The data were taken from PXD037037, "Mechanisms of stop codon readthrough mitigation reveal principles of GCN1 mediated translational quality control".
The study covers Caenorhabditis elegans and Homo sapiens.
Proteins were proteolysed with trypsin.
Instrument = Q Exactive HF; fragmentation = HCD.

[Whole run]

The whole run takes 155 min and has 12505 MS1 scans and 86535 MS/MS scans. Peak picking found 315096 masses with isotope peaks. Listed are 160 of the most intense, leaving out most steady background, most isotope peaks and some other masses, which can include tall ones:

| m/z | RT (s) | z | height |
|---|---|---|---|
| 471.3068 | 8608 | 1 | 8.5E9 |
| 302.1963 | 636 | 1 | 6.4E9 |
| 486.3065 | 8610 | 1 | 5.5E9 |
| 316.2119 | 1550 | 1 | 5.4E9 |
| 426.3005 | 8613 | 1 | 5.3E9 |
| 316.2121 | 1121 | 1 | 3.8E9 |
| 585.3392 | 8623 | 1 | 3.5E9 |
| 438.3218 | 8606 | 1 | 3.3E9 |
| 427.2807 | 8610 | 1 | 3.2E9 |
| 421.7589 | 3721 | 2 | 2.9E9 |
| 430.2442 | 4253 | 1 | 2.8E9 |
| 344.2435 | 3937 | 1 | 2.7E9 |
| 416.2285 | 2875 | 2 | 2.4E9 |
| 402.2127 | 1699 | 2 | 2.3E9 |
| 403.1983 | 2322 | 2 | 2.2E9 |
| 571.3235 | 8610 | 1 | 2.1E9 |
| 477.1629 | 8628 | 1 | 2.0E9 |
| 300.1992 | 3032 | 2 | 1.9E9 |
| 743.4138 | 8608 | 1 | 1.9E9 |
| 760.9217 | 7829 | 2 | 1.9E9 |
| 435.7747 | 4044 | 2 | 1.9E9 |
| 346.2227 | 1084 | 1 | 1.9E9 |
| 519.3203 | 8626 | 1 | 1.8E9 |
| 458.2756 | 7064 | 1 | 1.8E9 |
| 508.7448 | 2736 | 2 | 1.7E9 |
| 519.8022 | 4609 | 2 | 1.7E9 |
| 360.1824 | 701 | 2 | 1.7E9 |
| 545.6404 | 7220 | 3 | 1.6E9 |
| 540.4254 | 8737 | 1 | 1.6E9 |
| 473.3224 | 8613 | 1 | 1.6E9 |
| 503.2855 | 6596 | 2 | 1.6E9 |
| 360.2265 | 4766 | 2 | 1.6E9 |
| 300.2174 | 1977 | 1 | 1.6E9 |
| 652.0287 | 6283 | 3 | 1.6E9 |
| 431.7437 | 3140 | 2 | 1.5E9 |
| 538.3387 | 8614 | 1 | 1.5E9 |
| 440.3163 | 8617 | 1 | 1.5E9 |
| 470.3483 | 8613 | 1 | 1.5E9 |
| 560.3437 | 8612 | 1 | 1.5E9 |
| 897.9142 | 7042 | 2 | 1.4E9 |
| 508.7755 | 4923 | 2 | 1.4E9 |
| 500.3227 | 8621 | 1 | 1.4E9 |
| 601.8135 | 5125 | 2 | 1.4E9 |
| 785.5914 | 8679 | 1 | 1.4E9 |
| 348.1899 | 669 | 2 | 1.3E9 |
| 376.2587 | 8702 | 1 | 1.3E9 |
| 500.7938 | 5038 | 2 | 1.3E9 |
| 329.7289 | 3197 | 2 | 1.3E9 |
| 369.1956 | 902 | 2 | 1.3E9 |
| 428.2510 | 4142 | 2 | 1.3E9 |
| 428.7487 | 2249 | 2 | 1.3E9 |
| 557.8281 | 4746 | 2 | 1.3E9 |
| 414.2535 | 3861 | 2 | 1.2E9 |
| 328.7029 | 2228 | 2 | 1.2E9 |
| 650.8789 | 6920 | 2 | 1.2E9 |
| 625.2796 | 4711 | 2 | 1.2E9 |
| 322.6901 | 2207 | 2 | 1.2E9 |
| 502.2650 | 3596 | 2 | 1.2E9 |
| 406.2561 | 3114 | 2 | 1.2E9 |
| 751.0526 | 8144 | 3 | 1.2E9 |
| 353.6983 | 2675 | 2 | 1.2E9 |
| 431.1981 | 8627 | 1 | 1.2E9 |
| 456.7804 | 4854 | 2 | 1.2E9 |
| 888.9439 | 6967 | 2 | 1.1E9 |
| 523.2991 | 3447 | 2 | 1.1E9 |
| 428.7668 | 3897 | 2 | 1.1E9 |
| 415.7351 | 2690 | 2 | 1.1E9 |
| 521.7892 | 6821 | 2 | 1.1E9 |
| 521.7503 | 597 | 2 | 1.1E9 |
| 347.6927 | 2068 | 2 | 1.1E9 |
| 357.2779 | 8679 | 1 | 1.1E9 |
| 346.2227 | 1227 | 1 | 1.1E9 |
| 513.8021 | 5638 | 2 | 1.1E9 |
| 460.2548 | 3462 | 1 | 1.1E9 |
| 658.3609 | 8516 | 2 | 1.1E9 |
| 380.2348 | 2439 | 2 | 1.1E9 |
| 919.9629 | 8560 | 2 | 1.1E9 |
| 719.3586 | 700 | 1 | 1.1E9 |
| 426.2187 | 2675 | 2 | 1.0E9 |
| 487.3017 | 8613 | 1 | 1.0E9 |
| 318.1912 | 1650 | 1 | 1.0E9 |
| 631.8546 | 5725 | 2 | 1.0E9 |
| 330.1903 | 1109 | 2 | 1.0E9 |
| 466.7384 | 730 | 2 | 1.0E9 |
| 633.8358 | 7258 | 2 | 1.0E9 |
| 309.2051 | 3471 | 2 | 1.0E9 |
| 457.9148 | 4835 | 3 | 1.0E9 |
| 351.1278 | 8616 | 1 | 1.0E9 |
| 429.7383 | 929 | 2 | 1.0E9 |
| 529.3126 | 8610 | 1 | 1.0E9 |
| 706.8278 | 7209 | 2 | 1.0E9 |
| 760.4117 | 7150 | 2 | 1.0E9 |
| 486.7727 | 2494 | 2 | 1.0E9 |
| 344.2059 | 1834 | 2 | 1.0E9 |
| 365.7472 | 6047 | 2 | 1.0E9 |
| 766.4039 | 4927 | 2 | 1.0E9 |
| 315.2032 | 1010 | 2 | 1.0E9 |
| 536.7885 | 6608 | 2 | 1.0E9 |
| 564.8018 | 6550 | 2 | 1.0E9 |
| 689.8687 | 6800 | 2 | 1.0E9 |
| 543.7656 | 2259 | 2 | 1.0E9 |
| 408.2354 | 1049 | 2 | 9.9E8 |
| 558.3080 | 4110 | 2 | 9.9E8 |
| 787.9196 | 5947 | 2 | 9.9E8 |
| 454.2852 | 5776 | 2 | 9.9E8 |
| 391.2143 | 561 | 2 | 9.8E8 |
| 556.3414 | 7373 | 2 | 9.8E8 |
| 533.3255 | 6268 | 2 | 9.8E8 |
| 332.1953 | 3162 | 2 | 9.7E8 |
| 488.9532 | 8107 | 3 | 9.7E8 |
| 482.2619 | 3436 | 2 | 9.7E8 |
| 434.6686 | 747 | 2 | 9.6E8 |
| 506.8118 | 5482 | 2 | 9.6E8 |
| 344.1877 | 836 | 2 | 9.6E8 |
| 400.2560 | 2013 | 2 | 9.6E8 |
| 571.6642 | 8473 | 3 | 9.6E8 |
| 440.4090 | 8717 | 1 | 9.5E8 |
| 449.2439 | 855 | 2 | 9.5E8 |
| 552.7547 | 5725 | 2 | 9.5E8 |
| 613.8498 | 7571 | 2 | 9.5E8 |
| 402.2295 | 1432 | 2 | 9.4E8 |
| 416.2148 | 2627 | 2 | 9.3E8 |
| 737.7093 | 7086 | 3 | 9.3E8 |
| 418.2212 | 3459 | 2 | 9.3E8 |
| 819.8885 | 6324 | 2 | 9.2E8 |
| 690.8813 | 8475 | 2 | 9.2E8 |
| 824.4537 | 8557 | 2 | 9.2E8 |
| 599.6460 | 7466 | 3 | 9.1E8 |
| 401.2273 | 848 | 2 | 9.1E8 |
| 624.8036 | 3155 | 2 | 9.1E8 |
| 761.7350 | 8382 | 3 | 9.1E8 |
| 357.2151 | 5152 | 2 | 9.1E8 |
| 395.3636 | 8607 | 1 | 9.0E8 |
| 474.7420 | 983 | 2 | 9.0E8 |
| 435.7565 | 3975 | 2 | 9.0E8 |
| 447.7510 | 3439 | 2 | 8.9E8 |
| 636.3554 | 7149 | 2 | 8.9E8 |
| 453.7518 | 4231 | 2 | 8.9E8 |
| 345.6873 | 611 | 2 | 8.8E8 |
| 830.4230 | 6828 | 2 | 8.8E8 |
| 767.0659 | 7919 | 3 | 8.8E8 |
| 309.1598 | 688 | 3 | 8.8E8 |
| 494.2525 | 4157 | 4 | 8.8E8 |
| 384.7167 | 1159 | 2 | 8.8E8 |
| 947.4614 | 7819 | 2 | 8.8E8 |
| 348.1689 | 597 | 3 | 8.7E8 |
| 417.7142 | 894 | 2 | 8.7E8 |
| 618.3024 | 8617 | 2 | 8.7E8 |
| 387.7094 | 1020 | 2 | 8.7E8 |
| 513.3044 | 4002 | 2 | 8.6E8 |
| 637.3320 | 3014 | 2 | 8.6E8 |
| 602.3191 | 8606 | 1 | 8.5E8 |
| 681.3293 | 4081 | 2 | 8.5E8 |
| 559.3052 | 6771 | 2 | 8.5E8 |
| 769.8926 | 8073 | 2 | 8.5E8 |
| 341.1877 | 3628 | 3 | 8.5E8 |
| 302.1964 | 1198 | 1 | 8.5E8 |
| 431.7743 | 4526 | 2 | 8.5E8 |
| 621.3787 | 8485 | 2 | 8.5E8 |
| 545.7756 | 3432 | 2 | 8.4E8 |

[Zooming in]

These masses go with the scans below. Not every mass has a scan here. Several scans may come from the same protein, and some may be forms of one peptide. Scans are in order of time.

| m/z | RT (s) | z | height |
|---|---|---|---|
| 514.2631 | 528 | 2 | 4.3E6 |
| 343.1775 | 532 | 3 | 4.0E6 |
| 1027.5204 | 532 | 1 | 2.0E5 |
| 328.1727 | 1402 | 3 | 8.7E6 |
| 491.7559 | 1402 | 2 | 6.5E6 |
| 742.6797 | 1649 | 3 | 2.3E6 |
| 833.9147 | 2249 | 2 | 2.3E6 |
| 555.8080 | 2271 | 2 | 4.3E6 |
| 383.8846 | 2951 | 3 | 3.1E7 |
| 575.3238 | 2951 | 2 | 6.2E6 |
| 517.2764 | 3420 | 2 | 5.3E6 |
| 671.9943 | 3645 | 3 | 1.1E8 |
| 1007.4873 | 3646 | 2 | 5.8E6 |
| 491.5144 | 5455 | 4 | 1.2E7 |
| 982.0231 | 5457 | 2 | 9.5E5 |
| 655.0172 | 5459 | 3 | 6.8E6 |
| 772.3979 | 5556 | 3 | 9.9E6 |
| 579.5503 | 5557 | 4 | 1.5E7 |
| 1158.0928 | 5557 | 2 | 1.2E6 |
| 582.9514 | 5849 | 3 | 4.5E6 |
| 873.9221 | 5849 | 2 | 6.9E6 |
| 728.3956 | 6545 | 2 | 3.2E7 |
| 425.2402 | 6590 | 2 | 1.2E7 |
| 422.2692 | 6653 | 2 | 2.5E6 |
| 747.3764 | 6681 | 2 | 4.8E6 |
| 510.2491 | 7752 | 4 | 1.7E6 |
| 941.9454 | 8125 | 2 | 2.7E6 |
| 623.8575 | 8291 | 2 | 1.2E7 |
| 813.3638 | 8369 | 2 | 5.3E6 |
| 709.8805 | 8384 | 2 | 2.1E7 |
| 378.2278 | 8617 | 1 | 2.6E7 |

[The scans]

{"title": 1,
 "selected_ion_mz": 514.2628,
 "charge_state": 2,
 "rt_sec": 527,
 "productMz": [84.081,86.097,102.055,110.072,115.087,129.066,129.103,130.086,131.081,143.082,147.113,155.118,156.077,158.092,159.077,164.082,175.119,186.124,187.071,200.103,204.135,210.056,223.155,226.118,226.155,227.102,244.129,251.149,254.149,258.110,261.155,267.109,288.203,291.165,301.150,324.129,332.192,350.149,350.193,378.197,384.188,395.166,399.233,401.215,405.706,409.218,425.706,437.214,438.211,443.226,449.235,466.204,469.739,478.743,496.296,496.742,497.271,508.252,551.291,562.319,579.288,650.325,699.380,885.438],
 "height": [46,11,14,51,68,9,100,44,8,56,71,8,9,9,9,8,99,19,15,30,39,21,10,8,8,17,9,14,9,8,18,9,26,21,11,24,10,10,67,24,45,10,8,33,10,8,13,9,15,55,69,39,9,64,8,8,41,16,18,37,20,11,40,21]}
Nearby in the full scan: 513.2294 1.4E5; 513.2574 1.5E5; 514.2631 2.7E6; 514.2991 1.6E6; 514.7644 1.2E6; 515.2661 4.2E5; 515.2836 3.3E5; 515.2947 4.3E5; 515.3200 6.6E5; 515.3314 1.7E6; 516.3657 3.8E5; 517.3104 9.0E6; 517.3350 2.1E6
Rank 1: AAGEHIASSGK - 0.99
Source protein: G domain-containing protein (C18B2.5, H2KYV3)
Ion assignments: {"Imm-K-NH3": 84.081, "Imm-L/I": 86.097, "Imm-E": 102.055, "Imm-H": 110.072, "a2+": 115.087, "internal AG": 129.066, "y1-H2O+": 129.103, "y1-NH3+": 130.086, "internal AS-CO": 131.081, "b2+": 143.082, "y1+": 147.113, "internal AS": 159.077, "y2-H2O+": 186.124, "internal GE": 187.071, "b3+": 200.103, "y2+": 204.135, "internal HI-CO": 223.155, "internal HI": 251.149, "internal AGE": 258.110, "internal EH": 267.109, "y3+": 291.165, "internal GEH": 324.129, "y7++": 350.193, "y4+": 378.197, "internal AGEH": 395.166, "y8-H2O++": 405.706, "internal HIAS": 409.218, "internal GEHI": 437.214, "a5+": 438.211, "y9++": 443.226, "y5+": 449.235, "b5+": 466.204, "y10-H2O++": 469.739, "y10++": 478.743, "a6+": 551.291, "y6+": 562.319, "b6+": 579.288, "b7+": 650.325, "y7+": 699.380, "y9+": 885.438}

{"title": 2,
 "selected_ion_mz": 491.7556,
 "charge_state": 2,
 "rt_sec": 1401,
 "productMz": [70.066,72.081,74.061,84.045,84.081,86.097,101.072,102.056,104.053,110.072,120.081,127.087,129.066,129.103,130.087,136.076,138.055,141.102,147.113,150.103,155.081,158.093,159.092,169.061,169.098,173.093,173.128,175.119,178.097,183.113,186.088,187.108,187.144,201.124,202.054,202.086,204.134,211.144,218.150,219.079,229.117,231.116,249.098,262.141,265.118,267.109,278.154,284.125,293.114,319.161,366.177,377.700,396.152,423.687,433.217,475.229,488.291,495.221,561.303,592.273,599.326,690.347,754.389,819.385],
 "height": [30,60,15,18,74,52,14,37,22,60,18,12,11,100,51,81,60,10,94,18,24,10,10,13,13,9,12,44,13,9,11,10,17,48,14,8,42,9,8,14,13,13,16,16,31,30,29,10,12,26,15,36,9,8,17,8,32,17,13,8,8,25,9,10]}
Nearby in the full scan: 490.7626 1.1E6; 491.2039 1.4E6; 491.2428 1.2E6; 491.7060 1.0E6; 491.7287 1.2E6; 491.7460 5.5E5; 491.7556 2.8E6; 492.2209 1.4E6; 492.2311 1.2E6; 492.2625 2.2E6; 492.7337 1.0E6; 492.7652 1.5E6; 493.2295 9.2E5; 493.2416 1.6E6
Rank 1: VEHEPIMK - 0.99
Source protein: Mitochondrial import inner membrane translocase subunit Tim21 (CELE_F32A11.1, O62198)
Ion assignments: {"Imm-P": 70.066, "Imm-V": 72.081, "Imm-E-H2O": 84.045, "Imm-K-NH3": 84.081, "Imm-L/I": 86.097, "Imm-E": 102.056, "Imm-M": 104.053, "Imm-H": 110.072, "y1-H2O+": 129.103, "y1-NH3+": 130.087, "y1+": 147.113, "a2+": 201.124, "b2+": 229.117, "y2+": 278.154, "b3+": 366.177, "y6++": 377.700, "internal EHE": 396.152, "y7-H2O++": 433.217, "y4+": 488.291, "b4+": 495.221, "b5+": 592.273, "y5-H2O+": 599.326, "y6+": 754.389}

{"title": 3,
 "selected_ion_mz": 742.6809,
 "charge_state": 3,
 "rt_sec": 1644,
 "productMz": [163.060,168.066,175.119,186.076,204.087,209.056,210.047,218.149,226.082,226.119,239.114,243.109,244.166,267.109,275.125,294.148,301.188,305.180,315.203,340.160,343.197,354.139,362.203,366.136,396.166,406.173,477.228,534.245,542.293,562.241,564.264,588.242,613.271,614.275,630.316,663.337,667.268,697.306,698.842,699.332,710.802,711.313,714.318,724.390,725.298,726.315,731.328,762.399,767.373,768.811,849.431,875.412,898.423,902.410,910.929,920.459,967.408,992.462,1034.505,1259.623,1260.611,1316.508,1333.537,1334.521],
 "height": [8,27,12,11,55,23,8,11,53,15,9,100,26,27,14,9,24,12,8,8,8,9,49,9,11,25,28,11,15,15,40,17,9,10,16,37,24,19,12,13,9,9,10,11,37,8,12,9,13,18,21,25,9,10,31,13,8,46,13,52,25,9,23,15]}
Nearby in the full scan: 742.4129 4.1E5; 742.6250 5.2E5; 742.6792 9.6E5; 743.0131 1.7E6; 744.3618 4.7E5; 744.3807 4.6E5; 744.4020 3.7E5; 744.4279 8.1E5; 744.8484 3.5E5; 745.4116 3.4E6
Rank 1: NQYASEHHPQNASVVSN[+0.9840]GSAK - 0.99
Source protein: G domain-containing protein (C18B2.5, H2KYV3)
Ion assignments: {"y2+": 218.149, "b2-NH3+": 226.082, "internal PQ": 226.119, "internal EH-CO": 239.114, "b2+": 243.109, "internal EH": 267.109, "internal HH": 275.125, "y3+": 305.180, "internal PQN": 340.160, "internal SEH": 354.139, "y4+": 362.203, "b3+": 406.173, "y5+": 477.228, "y6+": 564.264, "b10-NH3++": 588.242, "y13++": 630.316, "y7+": 663.337, "y14++": 698.842, "y8+": 762.399, "y15++": 767.373, "y9+": 849.431, "b16++": 875.412, "y18-NH3++": 902.410, "y18++": 910.929, "y10+": 920.459, "b8+": 967.408, "y19++": 992.462, "y11+": 1034.505, "y13+": 1259.623}

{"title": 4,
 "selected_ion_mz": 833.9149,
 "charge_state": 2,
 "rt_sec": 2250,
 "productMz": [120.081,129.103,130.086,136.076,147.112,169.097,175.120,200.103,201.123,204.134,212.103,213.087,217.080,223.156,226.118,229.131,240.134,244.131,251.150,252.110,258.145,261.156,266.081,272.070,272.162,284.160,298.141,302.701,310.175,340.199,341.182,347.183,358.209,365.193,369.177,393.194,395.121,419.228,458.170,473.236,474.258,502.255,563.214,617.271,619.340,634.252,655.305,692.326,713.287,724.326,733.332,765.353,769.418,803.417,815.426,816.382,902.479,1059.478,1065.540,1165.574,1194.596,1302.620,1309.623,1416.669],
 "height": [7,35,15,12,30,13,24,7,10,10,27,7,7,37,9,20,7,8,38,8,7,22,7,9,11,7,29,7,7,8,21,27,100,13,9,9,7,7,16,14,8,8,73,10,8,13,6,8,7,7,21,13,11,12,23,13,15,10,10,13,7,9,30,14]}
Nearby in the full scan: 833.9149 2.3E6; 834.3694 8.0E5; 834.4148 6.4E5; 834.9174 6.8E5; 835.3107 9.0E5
Rank 1: HLNHSTIVYEDPNK - 0.99
Source protein: WD_REPEATS_REGION domain-containing protein (swan-1, Q93758)
Ion assignments: {"y1-H2O+": 129.103, "y1-NH3+": 130.086, "Imm-Y": 136.076, "y1+": 147.112, "internal PN": 212.103, "internal DP": 213.087, "a2+": 223.156, "y2-NH3+": 244.131, "b2+": 251.150, "internal NH": 252.110, "y2+": 261.156, "y3-H2O+": 340.199, "y3-NH3+": 341.182, "b3-H2O+": 347.183, "y3+": 358.209, "b3+": 365.193, "y4+": 473.236, "a4+": 474.258, "b4+": 502.255, "b11++": 655.305, "y6+": 765.353, "b7+": 803.417, "b8+": 902.479, "b9+": 1065.540, "y10+": 1165.574, "b10+": 1194.596, "y11+": 1302.620, "b11+": 1309.623, "y12+": 1416.669}

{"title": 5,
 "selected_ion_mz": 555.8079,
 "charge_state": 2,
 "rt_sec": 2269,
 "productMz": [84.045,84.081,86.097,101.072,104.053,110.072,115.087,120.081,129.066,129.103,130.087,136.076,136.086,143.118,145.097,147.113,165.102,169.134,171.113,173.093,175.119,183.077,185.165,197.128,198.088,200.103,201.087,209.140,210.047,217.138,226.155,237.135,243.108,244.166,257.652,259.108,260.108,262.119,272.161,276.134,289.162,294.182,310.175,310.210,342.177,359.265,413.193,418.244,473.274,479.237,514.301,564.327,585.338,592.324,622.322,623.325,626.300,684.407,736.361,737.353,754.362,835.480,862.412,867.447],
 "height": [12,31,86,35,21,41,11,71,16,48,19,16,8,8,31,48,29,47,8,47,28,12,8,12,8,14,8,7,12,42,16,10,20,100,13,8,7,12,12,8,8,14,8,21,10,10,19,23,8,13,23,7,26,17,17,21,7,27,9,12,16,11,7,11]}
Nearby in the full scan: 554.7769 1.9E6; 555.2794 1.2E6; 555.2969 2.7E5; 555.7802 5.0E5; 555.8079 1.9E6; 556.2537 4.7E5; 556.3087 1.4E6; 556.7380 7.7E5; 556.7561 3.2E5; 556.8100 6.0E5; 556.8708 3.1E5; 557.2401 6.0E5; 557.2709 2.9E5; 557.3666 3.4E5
Rank 1: FQHVNQIPK - 0.99
Source protein: Mitochondrial import inner membrane translocase subunit Tim21 (CELE_F32A11.1, O62198)
Ion assignments: {"Imm-Q-NH3": 84.045, "Imm-K-NH3": 84.081, "Imm-L/I": 86.097, "Imm-Q": 101.072, "Imm-H": 110.072, "Imm-F": 120.081, "y1-H2O+": 129.103, "y1-NH3+": 130.087, "y1+": 147.113, "y2-H2O+": 226.155, "y2+": 244.166, "b2-NH3+": 259.108, "b2+": 276.134, "internal VNQ": 342.177, "b3+": 413.193, "y7++": 418.244, "internal QHVN": 479.237, "b5+": 626.300, "b6+": 754.362, "y7+": 835.480, "b7+": 867.447}

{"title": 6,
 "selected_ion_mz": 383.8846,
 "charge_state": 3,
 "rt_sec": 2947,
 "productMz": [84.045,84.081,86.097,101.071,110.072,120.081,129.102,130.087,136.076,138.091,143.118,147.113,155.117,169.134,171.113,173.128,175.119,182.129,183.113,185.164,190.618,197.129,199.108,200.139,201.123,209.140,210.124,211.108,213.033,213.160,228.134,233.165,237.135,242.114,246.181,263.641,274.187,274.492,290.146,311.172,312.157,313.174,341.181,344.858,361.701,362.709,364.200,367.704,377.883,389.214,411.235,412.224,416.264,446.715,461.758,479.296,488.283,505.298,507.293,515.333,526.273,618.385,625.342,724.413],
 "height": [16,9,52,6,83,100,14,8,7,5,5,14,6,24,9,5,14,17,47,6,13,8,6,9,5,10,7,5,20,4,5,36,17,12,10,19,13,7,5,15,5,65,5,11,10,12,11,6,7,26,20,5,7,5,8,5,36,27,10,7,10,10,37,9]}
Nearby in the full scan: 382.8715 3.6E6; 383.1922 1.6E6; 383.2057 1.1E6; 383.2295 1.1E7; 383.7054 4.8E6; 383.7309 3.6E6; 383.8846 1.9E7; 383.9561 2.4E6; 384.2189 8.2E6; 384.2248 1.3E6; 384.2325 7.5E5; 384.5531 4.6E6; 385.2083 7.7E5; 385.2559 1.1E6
Rank 1: QVTPVHVDRV - 0.99
Source protein: GOST seven transmembrane domain-containing protein (C52B9.4, Q22938)
Ion assignments: {"Imm-Q-NH3": 84.045, "a1+": 101.071, "Imm-H": 110.072, "a2+": 200.139, "b2-H2O+": 210.124, "b2-NH3+": 211.108, "b2+": 228.134, "y2+": 274.187, "y7+++": 274.492, "b3-H2O+": 311.172, "b3-NH3+": 312.157, "y5++": 313.174, "y6++": 362.709, "prec-H2O+++": 377.883, "y3+": 389.214, "y7++": 411.235, "y8++": 461.758, "y4+": 488.283, "b5-H2O+": 507.293, "y5+": 625.342, "y6+": 724.413}

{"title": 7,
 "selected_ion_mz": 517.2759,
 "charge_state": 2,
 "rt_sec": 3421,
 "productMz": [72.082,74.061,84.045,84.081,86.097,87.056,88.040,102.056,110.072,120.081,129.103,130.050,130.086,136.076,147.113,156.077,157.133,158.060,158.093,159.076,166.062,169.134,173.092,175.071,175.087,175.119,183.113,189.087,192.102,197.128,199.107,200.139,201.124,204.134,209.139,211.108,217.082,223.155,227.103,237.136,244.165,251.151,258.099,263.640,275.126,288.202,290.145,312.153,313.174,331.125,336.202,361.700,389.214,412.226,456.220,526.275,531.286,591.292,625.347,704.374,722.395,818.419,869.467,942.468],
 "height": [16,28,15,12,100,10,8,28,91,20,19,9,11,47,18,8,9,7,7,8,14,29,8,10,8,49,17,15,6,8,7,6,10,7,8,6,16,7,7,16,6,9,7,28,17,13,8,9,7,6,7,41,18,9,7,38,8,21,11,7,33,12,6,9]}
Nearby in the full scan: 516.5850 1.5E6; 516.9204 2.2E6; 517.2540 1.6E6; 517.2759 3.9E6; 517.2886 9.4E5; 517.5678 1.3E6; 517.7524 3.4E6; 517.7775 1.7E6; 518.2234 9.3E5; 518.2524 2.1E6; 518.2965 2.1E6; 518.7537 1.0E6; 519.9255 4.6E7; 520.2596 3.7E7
Rank 1: [-17.0265]-QVTPVHVDR - 0.99
Source protein: GOST seven transmembrane domain-containing protein (C52B9.4, Q22938)
Ion assignments: {"Imm-V": 72.082, "Imm-T": 74.061, "a1+": 84.045, "Imm-D": 88.040, "Imm-H": 110.072, "y1-NH3+": 158.093, "y1+": 175.119, "a2+": 183.113, "b2+": 211.108, "y4++": 263.640, "y2+": 290.145, "b3+": 312.153, "y5++": 313.174, "internal VHV": 336.202, "y6++": 361.700, "y3+": 389.214, "y7++": 412.226, "y4+": 526.275, "y5+": 625.347, "y6+": 722.395}

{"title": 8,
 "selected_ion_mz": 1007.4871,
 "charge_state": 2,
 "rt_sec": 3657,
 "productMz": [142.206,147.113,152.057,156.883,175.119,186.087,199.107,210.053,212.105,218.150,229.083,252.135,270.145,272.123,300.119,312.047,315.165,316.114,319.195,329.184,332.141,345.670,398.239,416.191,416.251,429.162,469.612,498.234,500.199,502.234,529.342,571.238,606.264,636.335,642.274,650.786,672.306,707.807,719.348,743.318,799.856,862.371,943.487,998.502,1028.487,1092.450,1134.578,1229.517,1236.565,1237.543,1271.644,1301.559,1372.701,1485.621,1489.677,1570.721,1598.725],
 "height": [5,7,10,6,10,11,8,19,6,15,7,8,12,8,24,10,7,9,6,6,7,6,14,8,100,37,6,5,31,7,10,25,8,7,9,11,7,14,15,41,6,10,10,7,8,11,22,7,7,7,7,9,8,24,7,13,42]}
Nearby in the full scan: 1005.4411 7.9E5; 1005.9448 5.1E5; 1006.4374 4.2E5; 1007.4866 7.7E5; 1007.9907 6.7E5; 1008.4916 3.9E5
Rank 1: [+42.0106]-ADAEAAATHPDHGQAIPTAK - 0.99
Source protein: Mitochondrial import inner membrane translocase subunit Tim21 (CELE_F32A11.1, O62198)
Ion assignments: {"y1+": 147.113, "internal GQ": 186.087, "internal PT": 199.107, "y2+": 218.150, "b2+": 229.083, "internal PTA-H2O": 252.135, "internal PTA": 270.145, "a3+": 272.123, "b3+": 300.119, "internal AAAT": 315.165, "internal DAE": 316.114, "y3+": 319.195, "y4-H2O+": 398.239, "y4+": 416.251, "b4+": 429.162, "b5+": 500.199, "y5+": 529.342, "b6+": 571.238, "b12-H2O++": 606.264, "y12++": 636.335, "b7+": 642.274, "b14++": 707.807, "b8+": 743.318, "b16++": 799.856, "b9-H2O+": 862.371, "b11+": 1092.450, "y11+": 1134.578, "b12+": 1229.517, "y12+": 1271.644, "y13+": 1372.701, "b15+": 1485.621, "a16+": 1570.721, "b16+": 1598.725}

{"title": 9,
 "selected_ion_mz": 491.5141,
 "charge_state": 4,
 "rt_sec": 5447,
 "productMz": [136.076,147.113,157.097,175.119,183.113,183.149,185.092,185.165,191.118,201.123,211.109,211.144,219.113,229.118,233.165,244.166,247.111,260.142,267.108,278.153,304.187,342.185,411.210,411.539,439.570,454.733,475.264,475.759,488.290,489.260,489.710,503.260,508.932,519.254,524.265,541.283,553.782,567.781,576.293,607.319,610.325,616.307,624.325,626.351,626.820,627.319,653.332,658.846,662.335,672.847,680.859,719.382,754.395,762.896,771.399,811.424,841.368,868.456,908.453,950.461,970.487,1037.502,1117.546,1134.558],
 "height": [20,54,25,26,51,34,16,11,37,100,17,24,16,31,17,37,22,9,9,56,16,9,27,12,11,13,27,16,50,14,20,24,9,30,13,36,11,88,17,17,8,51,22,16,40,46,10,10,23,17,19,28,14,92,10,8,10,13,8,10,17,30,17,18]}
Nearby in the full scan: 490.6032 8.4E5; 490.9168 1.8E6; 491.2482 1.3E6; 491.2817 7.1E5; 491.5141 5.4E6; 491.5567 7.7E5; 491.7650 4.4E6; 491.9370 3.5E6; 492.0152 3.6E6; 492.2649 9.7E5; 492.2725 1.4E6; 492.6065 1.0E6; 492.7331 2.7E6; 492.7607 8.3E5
Relative to scan 2, this peptide measures about 980.53 Da heavier. Shared peaks include that scan's y1+, y2+, y4+ and y6+.
Rank 1: EVLPSGELRVEHEPIMK - 0.99
Source protein: Mitochondrial import inner membrane translocase subunit Tim21 (CELE_F32A11.1, O62198)
Ion assignments: {"y1+": 147.113, "a2+": 201.123, "b2-H2O+": 211.109, "b2+": 229.118, "y2-H2O+": 260.142, "y2+": 278.153, "internal PIM": 342.185, "y4+": 488.290, "y13+++": 508.932, "y14+++": 541.283, "y10++": 626.351, "y12++": 719.382, "y6+": 754.395, "y13++": 762.896, "y14++": 811.424}

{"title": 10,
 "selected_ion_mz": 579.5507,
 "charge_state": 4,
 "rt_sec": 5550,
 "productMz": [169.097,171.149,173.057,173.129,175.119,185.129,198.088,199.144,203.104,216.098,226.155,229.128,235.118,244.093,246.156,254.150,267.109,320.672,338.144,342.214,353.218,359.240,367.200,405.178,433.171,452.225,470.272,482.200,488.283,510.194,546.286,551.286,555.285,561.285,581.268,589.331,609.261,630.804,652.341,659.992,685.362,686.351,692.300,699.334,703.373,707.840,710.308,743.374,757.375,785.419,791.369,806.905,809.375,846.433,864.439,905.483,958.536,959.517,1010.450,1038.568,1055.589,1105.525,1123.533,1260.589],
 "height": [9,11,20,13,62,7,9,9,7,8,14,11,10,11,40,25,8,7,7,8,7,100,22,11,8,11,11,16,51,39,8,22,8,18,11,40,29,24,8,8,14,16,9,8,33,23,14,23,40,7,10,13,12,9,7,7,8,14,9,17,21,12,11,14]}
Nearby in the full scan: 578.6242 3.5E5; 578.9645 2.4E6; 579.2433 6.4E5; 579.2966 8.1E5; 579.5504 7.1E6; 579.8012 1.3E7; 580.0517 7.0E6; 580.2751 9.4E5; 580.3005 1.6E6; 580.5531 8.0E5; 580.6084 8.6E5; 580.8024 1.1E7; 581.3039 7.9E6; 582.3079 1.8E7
Rank 1: DGAEHVTVNSLHPGVVNTELAR - 0.99
Source protein: DeHydrogenases, Short chain (dhs-22, Q9XVS9)
Ion assignments: {"internal VV-CO": 171.149, "b2+": 173.057, "y1+": 175.119, "internal LA": 185.129, "internal VV": 199.144, "a3+": 216.098, "y2-NH3+": 229.128, "internal HP": 235.118, "b3+": 244.093, "y2+": 246.156, "internal PGV": 254.150, "internal EH": 267.109, "internal AEH": 338.144, "y3-NH3+": 342.214, "internal PGVV": 353.218, "y3+": 359.240, "internal NSLH": 452.225, "y4-H2O+": 470.272, "a5+": 482.200, "y4+": 488.283, "b5+": 510.194, "a6+": 581.268, "y5+": 589.331, "b6+": 609.261, "b12++": 630.804, "y6-H2O+": 685.362, "y6-NH3+": 686.351, "b7-H2O+": 692.300, "b14-NH3++": 699.334, "y6+": 703.373, "b14++": 707.840, "b7+": 710.308, "b15++": 757.375, "y7-NH3+": 785.419, "b8-H2O+": 791.369, "b16++": 806.905, "b8+": 809.375, "y9+": 958.536, "b10+": 1010.450, "y10-NH3+": 1038.568, "y10+": 1055.589, "b11-H2O+": 1105.525, "b11+": 1123.533, "b12+": 1260.589}

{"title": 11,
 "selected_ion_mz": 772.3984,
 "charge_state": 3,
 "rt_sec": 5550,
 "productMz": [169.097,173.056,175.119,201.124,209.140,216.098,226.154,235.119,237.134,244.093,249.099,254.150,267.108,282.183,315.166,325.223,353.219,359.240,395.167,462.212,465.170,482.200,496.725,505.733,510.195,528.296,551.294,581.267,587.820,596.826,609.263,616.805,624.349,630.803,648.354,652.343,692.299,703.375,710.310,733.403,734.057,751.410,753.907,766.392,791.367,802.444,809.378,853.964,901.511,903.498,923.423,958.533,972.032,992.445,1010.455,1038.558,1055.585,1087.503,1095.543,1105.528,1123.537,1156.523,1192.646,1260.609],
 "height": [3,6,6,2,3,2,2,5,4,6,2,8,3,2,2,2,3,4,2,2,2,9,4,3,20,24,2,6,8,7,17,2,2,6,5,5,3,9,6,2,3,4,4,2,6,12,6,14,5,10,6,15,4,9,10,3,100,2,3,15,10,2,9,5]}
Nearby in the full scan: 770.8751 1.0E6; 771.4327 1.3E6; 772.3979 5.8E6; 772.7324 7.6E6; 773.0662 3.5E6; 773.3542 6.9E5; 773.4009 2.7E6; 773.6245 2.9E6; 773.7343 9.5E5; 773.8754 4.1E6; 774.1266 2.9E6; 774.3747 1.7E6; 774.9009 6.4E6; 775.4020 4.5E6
The same neutral mass as scan 10, in a different charge state and at about the same time. The peaks in common include scan 10's b11+, b12+, b12++, y1+, y3+, y6+, y9+ and y10+.
Rank 1: DGAEHVTVNSLHPGVVNTELAR - 0.99
Source protein: DeHydrogenases, Short chain (dhs-22, Q9XVS9)
Ion assignments: {"b2+": 173.056, "y1+": 175.119, "internal VT": 201.124, "internal HV-CO": 209.140, "a3+": 216.098, "internal HP": 235.119, "internal HV": 237.134, "b3+": 244.093, "internal EH-H2O": 249.099, "internal PGV": 254.150, "internal EH": 267.108, "internal TVN": 315.166, "internal PGVV": 353.219, "y3+": 359.240, "internal GAEH": 395.167, "b9++": 462.212, "a5+": 482.200, "b10-H2O++": 496.725, "b10++": 505.733, "b5+": 510.195, "y10++": 528.296, "a6+": 581.267, "y11-H2O++": 587.820, "y11++": 596.826, "b6+": 609.263, "b12++": 630.803, "b7-H2O+": 692.299, "y6+": 703.375, "b7+": 710.310, "y21+++": 734.057, "y14++": 753.907, "prec-H2O+++": 766.392, "b8-H2O+": 791.367, "y7+": 802.444, "b8+": 809.378, "y16++": 853.964, "y8+": 901.511, "y17++": 903.498, "b9+": 923.423, "y9+": 958.533, "y18++": 972.032, "b10-H2O+": 992.445, "b10+": 1010.455, "y10-NH3+": 1038.558, "y10+": 1055.585, "a11+": 1095.543, "b11-H2O+": 1105.528, "b11+": 1123.537, "y11+": 1192.646, "b12+": 1260.609}

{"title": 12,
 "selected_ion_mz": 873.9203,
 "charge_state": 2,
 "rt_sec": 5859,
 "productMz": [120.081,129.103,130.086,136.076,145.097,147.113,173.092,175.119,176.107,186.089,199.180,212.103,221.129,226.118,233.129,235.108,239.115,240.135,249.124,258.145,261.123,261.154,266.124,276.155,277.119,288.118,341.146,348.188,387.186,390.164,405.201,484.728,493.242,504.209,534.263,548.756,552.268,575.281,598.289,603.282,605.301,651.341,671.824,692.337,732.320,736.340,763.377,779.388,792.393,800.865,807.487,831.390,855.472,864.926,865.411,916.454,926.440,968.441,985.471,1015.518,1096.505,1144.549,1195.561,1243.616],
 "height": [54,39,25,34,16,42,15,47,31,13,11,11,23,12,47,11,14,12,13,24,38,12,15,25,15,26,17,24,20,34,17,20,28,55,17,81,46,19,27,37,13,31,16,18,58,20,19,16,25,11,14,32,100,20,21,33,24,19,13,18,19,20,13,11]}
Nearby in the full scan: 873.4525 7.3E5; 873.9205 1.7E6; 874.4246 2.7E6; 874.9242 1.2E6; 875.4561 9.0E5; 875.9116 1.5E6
Rank 1: FTSDQQLYASAWSNK at M+1 - 0.90
Source protein: WD_REPEATS_REGION domain-containing protein (swan-1, Q93758)
Ion assignments: {"Imm-F": 120.081, "y1-H2O+": 129.103, "y1-NH3+": 130.086, "Imm-Y": 136.076, "y1+": 147.113, "a2+": 221.129, "b2+": 249.124, "y2+": 261.154, "y3+": 348.188, "y4+": 534.263, "y10-H2O++": 575.281, "y5+": 605.301, "y6+": 692.337, "y7+": 763.377, "y8+": 926.440}

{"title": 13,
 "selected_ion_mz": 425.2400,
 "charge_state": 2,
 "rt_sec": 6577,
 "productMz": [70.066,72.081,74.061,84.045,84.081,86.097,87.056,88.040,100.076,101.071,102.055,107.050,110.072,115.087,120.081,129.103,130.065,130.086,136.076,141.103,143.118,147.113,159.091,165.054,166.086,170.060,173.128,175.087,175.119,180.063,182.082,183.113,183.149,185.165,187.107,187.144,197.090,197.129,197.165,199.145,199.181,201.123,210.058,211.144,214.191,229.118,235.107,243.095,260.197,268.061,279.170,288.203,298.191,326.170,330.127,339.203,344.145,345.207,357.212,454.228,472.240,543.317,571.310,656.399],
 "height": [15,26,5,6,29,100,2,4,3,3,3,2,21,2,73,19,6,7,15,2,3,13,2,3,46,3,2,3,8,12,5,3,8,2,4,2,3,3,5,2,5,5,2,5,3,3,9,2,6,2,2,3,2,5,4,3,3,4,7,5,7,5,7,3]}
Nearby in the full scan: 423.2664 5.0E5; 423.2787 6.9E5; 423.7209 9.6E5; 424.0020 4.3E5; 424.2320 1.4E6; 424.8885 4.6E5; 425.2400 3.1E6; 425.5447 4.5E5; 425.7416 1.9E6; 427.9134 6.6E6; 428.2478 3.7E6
Rank 1: KLDDVLF - 0.95
Source protein: Proteasome subunit beta type-2 (pbs-4, P91477)
Ion assignments: {"Imm-V": 72.081, "Imm-K-NH3": 84.081, "Imm-L/I": 86.097, "Imm-D": 88.040, "Imm-F": 120.081, "y1+": 166.086, "internal LD-CO": 201.123, "a2+": 214.191, "internal LD": 229.118, "y2+": 279.170, "b3-H2O+": 339.203, "internal LDD": 344.145, "b3+": 357.212, "b4-H2O+": 454.228, "b4+": 472.240, "a5+": 543.317, "b5+": 571.310}

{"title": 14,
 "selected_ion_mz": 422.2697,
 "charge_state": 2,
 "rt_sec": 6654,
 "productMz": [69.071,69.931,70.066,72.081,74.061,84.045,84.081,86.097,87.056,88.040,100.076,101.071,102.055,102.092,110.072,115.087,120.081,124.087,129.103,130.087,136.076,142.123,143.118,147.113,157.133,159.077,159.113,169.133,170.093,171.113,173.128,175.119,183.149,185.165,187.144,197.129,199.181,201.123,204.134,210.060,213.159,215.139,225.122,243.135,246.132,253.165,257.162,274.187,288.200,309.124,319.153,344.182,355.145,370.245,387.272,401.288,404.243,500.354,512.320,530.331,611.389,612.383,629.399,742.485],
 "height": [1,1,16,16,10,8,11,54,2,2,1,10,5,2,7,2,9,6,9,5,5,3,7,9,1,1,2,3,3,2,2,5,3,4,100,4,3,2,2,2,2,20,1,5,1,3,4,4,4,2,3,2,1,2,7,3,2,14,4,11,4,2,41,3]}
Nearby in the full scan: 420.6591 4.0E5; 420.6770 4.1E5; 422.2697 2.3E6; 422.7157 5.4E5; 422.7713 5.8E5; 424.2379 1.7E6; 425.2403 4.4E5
Rank 1: TLEILRV - 0.98
Source protein: WD_REPEATS_REGION domain-containing protein (swan-1, Q93758)
Ion assignments: {"Imm-V": 72.081, "a1+": 74.061, "Imm-E-H2O": 84.045, "Imm-L/I": 86.097, "y1-H2O+": 100.076, "Imm-E": 102.055, "a2+": 187.144, "b2-H2O+": 197.129, "b2+": 215.139, "internal LE-H2O": 225.122, "internal LE": 243.135, "y2-NH3+": 257.162, "y2+": 274.187, "b3+": 344.182, "y3-NH3+": 370.245, "y3+": 387.272, "y4+": 500.354, "internal EILR": 512.320, "y5-H2O+": 611.389, "y5+": 629.399, "y6+": 742.485}

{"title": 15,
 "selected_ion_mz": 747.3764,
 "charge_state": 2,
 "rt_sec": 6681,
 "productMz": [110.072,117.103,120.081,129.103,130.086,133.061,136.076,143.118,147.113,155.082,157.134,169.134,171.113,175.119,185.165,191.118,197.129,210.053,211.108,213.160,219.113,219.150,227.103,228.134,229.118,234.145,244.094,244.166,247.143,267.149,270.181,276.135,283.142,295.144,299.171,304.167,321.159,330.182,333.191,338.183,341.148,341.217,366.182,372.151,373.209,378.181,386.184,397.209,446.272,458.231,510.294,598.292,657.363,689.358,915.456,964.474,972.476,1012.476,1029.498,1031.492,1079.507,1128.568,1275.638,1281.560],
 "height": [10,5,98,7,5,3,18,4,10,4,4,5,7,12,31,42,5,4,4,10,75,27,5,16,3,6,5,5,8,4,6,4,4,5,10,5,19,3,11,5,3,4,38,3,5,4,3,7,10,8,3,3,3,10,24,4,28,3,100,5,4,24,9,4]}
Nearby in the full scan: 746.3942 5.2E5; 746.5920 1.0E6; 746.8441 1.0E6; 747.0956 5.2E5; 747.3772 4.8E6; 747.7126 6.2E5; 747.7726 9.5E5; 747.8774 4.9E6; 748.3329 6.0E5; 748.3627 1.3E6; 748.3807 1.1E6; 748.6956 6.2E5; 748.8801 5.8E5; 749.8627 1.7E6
Rank 1: AFFVGGPENELGTR - 0.99
Source protein: Fumarylacetoacetase (fah-1, Q94272)
Ion assignments: {"Imm-F": 120.081, "internal LG-CO": 143.118, "internal GP": 155.082, "internal LG": 171.113, "y1+": 175.119, "a2+": 191.118, "b2+": 219.113, "internal FV-CO": 219.150, "internal PE": 227.103, "internal EN": 244.094, "internal FV": 247.143, "internal FF-CO": 267.149, "internal FF": 295.144, "internal FVG": 304.167, "y3+": 333.191, "a3+": 338.183, "internal PEN": 341.148, "b3+": 366.182, "y4+": 446.272, "y8++": 458.231, "y6+": 689.358, "y8+": 915.456, "y9+": 972.476, "y10-NH3+": 1012.476, "y10+": 1029.498, "y11+": 1128.568, "y12+": 1275.638}

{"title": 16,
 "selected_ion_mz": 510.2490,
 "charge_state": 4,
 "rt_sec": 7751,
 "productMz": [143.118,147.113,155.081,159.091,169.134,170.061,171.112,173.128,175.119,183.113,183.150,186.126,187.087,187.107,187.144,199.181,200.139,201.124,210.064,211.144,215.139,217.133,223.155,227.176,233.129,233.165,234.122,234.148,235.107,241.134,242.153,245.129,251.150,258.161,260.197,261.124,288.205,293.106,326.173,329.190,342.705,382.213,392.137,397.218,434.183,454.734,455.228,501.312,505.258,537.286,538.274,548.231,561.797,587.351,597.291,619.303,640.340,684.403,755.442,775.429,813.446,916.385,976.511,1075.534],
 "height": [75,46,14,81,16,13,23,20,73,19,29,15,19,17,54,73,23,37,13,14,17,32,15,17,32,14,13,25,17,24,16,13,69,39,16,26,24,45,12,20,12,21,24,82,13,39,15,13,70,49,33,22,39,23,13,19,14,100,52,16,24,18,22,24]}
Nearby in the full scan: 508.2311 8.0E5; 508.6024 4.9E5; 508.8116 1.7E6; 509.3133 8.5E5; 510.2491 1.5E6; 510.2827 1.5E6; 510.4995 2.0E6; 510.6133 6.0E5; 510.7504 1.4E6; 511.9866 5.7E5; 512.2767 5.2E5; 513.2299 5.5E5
Rank 1: LHFIEC[+57.0215]DLTDFESVRR at M+1 - 0.90
Source protein: DeHydrogenases, Short chain (dhs-22, Q9XVS9)
Ion assignments: {"y1+": 175.119, "a2+": 223.155, "b2+": 251.150, "y6++": 397.218, "y7++": 454.734, "y8++": 505.258, "y9++": 561.797, "y10++": 619.303, "b5+": 640.340, "y6-H2O+": 775.429}

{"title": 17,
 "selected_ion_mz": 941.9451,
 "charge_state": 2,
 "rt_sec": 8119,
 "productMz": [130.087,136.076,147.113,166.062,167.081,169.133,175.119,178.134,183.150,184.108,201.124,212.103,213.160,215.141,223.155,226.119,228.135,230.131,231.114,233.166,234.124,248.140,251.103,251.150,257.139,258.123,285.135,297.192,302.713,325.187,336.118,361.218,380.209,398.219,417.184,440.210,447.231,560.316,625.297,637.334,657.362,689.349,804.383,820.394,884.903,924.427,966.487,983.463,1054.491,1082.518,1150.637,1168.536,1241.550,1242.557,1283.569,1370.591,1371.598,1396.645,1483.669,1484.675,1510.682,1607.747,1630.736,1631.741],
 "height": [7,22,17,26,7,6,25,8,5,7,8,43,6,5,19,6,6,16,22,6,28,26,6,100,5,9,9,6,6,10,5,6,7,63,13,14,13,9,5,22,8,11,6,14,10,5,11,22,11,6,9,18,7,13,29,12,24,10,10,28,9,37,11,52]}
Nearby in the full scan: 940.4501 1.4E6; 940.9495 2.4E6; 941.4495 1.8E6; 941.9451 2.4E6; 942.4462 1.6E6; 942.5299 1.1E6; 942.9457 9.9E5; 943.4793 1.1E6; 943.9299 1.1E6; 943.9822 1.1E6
Rank 1: LHFIEC[+57.0215]DLTDFESVR at M+2 - 0.90
Source protein: DeHydrogenases, Short chain (dhs-22, Q9XVS9)
Ion assignments: {"y1+": 175.119, "a2+": 223.155, "b2+": 251.150, "y3+": 361.218, "b3-H2O+": 380.209, "b3+": 398.219, "y5+": 637.334, "y8+": 966.487, "y10+": 1241.550, "y10+ 13C": 1242.557, "y11+": 1370.591, "y11+ 13C": 1371.598, "y12+": 1483.669, "y12+ 13C": 1484.675, "y13+": 1630.736, "y13+ 13C": 1631.741}

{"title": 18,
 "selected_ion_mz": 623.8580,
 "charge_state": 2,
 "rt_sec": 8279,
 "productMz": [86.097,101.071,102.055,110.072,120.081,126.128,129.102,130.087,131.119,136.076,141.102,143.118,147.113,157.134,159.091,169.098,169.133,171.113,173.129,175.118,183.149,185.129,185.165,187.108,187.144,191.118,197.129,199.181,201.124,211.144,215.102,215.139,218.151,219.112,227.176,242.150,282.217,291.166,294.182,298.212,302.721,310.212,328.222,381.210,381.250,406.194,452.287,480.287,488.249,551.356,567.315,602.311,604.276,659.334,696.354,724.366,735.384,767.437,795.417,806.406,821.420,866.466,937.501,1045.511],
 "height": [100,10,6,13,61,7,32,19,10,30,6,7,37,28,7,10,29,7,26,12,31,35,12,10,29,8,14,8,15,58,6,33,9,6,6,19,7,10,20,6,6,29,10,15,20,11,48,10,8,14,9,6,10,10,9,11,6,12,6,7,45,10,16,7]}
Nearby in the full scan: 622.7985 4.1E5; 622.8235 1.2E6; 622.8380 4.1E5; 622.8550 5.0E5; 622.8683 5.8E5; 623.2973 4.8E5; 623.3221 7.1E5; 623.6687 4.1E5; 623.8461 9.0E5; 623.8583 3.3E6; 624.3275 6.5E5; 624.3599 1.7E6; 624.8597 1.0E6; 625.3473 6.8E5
Rank 1: TLLLFGPVN[+0.9840]SGK - 0.98
Source protein: G domain-containing protein (C18B2.5, H2KYV3)
Ion assignments: {"Imm-L/I": 86.097, "Imm-F": 120.081, "y1-H2O+": 129.102, "y1-NH3+": 130.087, "y1+": 147.113, "y2-NH3+": 187.108, "a2+": 187.144, "b2-H2O+": 197.129, "b2+": 215.139, "y3+": 291.166, "b3-H2O+": 310.212, "b3+": 328.222, "y4+": 406.194, "y6+": 602.311, "y7+": 659.334, "y8+": 806.406}

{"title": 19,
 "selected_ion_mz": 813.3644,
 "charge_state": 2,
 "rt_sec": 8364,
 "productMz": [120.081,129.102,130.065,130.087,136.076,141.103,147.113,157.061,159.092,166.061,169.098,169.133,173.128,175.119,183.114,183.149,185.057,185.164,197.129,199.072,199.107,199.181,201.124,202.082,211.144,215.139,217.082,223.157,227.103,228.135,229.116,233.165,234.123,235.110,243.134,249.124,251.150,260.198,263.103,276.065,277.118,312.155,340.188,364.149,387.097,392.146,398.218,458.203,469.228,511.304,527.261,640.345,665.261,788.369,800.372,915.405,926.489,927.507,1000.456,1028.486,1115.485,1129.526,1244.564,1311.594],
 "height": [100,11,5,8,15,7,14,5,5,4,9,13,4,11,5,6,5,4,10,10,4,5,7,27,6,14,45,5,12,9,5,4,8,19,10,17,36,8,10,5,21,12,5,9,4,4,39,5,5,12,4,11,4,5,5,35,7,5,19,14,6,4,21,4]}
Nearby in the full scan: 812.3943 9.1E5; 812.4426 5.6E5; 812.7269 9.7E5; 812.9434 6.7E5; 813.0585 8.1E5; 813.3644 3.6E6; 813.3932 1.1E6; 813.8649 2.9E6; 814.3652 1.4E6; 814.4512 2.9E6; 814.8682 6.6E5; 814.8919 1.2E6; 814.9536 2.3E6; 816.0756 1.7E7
Rank 1: LHFIEC[+57.0215]DLTDFES - 0.99
Source protein: DeHydrogenases, Short chain (dhs-22, Q9XVS9)
Ion assignments: {"Imm-F": 120.081, "internal LT-H2O": 197.129, "internal DL-CO": 201.124, "internal LT": 215.139, "y2-H2O+": 217.082, "a2+": 223.157, "internal DL": 229.116, "internal DF-CO": 235.110, "internal IE": 243.134, "internal FE-CO": 249.124, "b2+": 251.150, "internal DF": 263.103, "internal C[+57.0215]D": 276.065, "internal FE": 277.118, "y3-H2O+": 364.149, "internal DFE": 392.146, "b3+": 398.218, "b7++": 458.203, "b4+": 511.304, "internal HFIE": 527.261, "b5+": 640.345, "b6+": 800.372, "b7+": 915.405, "b8+": 1028.486, "b9+": 1129.526, "b10+": 1244.564}

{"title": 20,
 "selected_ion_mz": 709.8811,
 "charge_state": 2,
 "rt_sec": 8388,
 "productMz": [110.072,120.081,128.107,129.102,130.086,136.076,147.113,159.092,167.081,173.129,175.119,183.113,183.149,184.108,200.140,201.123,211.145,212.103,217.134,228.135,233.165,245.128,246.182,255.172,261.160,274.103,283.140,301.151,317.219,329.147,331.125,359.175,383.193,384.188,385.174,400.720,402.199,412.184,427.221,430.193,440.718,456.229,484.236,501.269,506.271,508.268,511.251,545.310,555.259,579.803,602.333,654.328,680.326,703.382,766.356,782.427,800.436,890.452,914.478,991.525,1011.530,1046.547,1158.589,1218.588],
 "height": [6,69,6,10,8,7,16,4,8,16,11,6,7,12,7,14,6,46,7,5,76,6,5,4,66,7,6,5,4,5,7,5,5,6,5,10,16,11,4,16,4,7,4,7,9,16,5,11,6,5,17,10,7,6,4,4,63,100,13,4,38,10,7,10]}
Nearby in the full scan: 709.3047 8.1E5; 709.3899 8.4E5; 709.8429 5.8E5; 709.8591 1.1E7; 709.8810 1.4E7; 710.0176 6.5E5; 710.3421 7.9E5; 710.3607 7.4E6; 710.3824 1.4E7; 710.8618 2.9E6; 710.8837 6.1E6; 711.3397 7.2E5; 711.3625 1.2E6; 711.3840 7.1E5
Rank 1: FLFPNPTGPMAVK - 0.99
Source protein: GOST seven transmembrane domain-containing protein (C52B9.4, Q22938)
Ion assignments: {"Imm-F": 120.081, "y1-H2O+": 129.102, "y1-NH3+": 130.086, "y1+": 147.113, "internal PN-CO": 184.108, "internal PN": 212.103, "internal FP-CO": 217.134, "a2+": 233.165, "internal FP": 245.128, "y2+": 246.182, "b2+": 261.160, "y3+": 317.219, "internal FPN": 359.175, "y8++": 400.720, "y10++": 506.271, "y5+": 545.310, "internal PTGPMA": 555.259, "y11++": 579.803, "y6+": 602.333, "y7+": 703.382, "y8-H2O+": 782.427, "y8+": 800.436, "y9+": 914.478, "y10+": 1011.530, "y11+": 1158.589}

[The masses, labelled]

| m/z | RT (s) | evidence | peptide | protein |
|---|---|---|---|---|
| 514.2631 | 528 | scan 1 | AAGEHIASSGK | C18B2.5 |
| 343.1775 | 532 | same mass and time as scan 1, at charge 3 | AAGEHIASSGK | C18B2.5 |
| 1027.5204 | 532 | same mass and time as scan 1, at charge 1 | AAGEHIASSGK | C18B2.5 |
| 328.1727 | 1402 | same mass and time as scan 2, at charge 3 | VEHEPIMK | Mitochondrial import inner membrane translocase subunit Tim21 (O62198) |
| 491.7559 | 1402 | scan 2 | VEHEPIMK | Mitochondrial import inner membrane translocase subunit Tim21 (O62198) |
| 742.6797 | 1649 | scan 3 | NQYASEHHPQNASVVSN[+0.9840]GSAK | C18B2.5 |
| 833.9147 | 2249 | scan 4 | HLNHSTIVYEDPNK | swan-1 |
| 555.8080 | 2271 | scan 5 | FQHVNQIPK | Mitochondrial import inner membrane translocase subunit Tim21 (O62198) |
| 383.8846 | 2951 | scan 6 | QVTPVHVDRV | C52B9.4 |
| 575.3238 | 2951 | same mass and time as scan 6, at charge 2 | QVTPVHVDRV | C52B9.4 |
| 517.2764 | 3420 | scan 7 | [-17.0265]-QVTPVHVDR | C52B9.4 |
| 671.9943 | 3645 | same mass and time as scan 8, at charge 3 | [+42.0106]-ADAEAAATHPDHGQAIPTAK | Mitochondrial import inner membrane translocase subunit Tim21 (O62198) |
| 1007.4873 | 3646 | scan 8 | [+42.0106]-ADAEAAATHPDHGQAIPTAK | Mitochondrial import inner membrane translocase subunit Tim21 (O62198) |
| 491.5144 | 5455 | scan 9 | EVLPSGELRVEHEPIMK | Mitochondrial import inner membrane translocase subunit Tim21 (O62198) |
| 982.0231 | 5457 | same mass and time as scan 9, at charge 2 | EVLPSGELRVEHEPIMK | Mitochondrial import inner membrane translocase subunit Tim21 (O62198) |
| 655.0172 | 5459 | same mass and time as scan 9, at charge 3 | EVLPSGELRVEHEPIMK | Mitochondrial import inner membrane translocase subunit Tim21 (O62198) |
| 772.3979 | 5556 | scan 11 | DGAEHVTVNSLHPGVVNTELAR | dhs-22 |
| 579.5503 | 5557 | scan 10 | DGAEHVTVNSLHPGVVNTELAR | dhs-22 |
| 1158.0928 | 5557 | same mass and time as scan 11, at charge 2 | DGAEHVTVNSLHPGVVNTELAR | dhs-22 |
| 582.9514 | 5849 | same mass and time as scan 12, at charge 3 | FTSDQQLYASAWSNK at M+1 | swan-1 |
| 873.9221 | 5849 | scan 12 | FTSDQQLYASAWSNK at M+1 | swan-1 |
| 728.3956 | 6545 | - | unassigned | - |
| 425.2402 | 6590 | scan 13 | KLDDVLF | pbs-4 |
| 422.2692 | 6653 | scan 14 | TLEILRV | swan-1 |
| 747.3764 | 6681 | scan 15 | AFFVGGPENELGTR | fah-1 |
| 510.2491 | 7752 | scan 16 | LHFIEC[+57.0215]DLTDFESVRR at M+1 | dhs-22 |
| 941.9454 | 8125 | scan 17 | LHFIEC[+57.0215]DLTDFESVR at M+2 | dhs-22 |
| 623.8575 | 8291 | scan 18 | TLLLFGPVN[+0.9840]SGK | C18B2.5 |
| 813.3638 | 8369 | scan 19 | LHFIEC[+57.0215]DLTDFES | dhs-22 |
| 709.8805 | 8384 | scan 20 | FLFPNPTGPMAVK | C52B9.4 |
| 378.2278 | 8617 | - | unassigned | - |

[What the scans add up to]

- Scans 1, 3 and 18: 3 peptides of G domain-containing protein (C18B2.5, H2KYV3). These scans cover residues 162-182, 421-431 and 468-479 of its 699 residues.
- Scans 2, 5, 8 and 9: 4 peptides of Mitochondrial import inner membrane translocase subunit Tim21 (CELE_F32A11.1, O62198). These scans cover residues 2-21, 66-74 and 89-105 of its 319 residues.
- Scans 4, 12 and 14: 3 peptides of WD_REPEATS_REGION domain-containing protein (swan-1, Q93758). These scans cover residues 53-67, 254-267 and 382-388 of its 388 residues.
- Scans 6, 7 and 20: 3 peptides of GOST seven transmembrane domain-containing protein (C52B9.4, Q22938). These scans cover residues 131-153 of its 558 residues.
- Scans 10, 11, 16, 17 and 19: 4 peptides of DeHydrogenases, Short chain (dhs-22, Q9XVS9). These scans cover residues 100-115 and 231-252 of its 333 residues.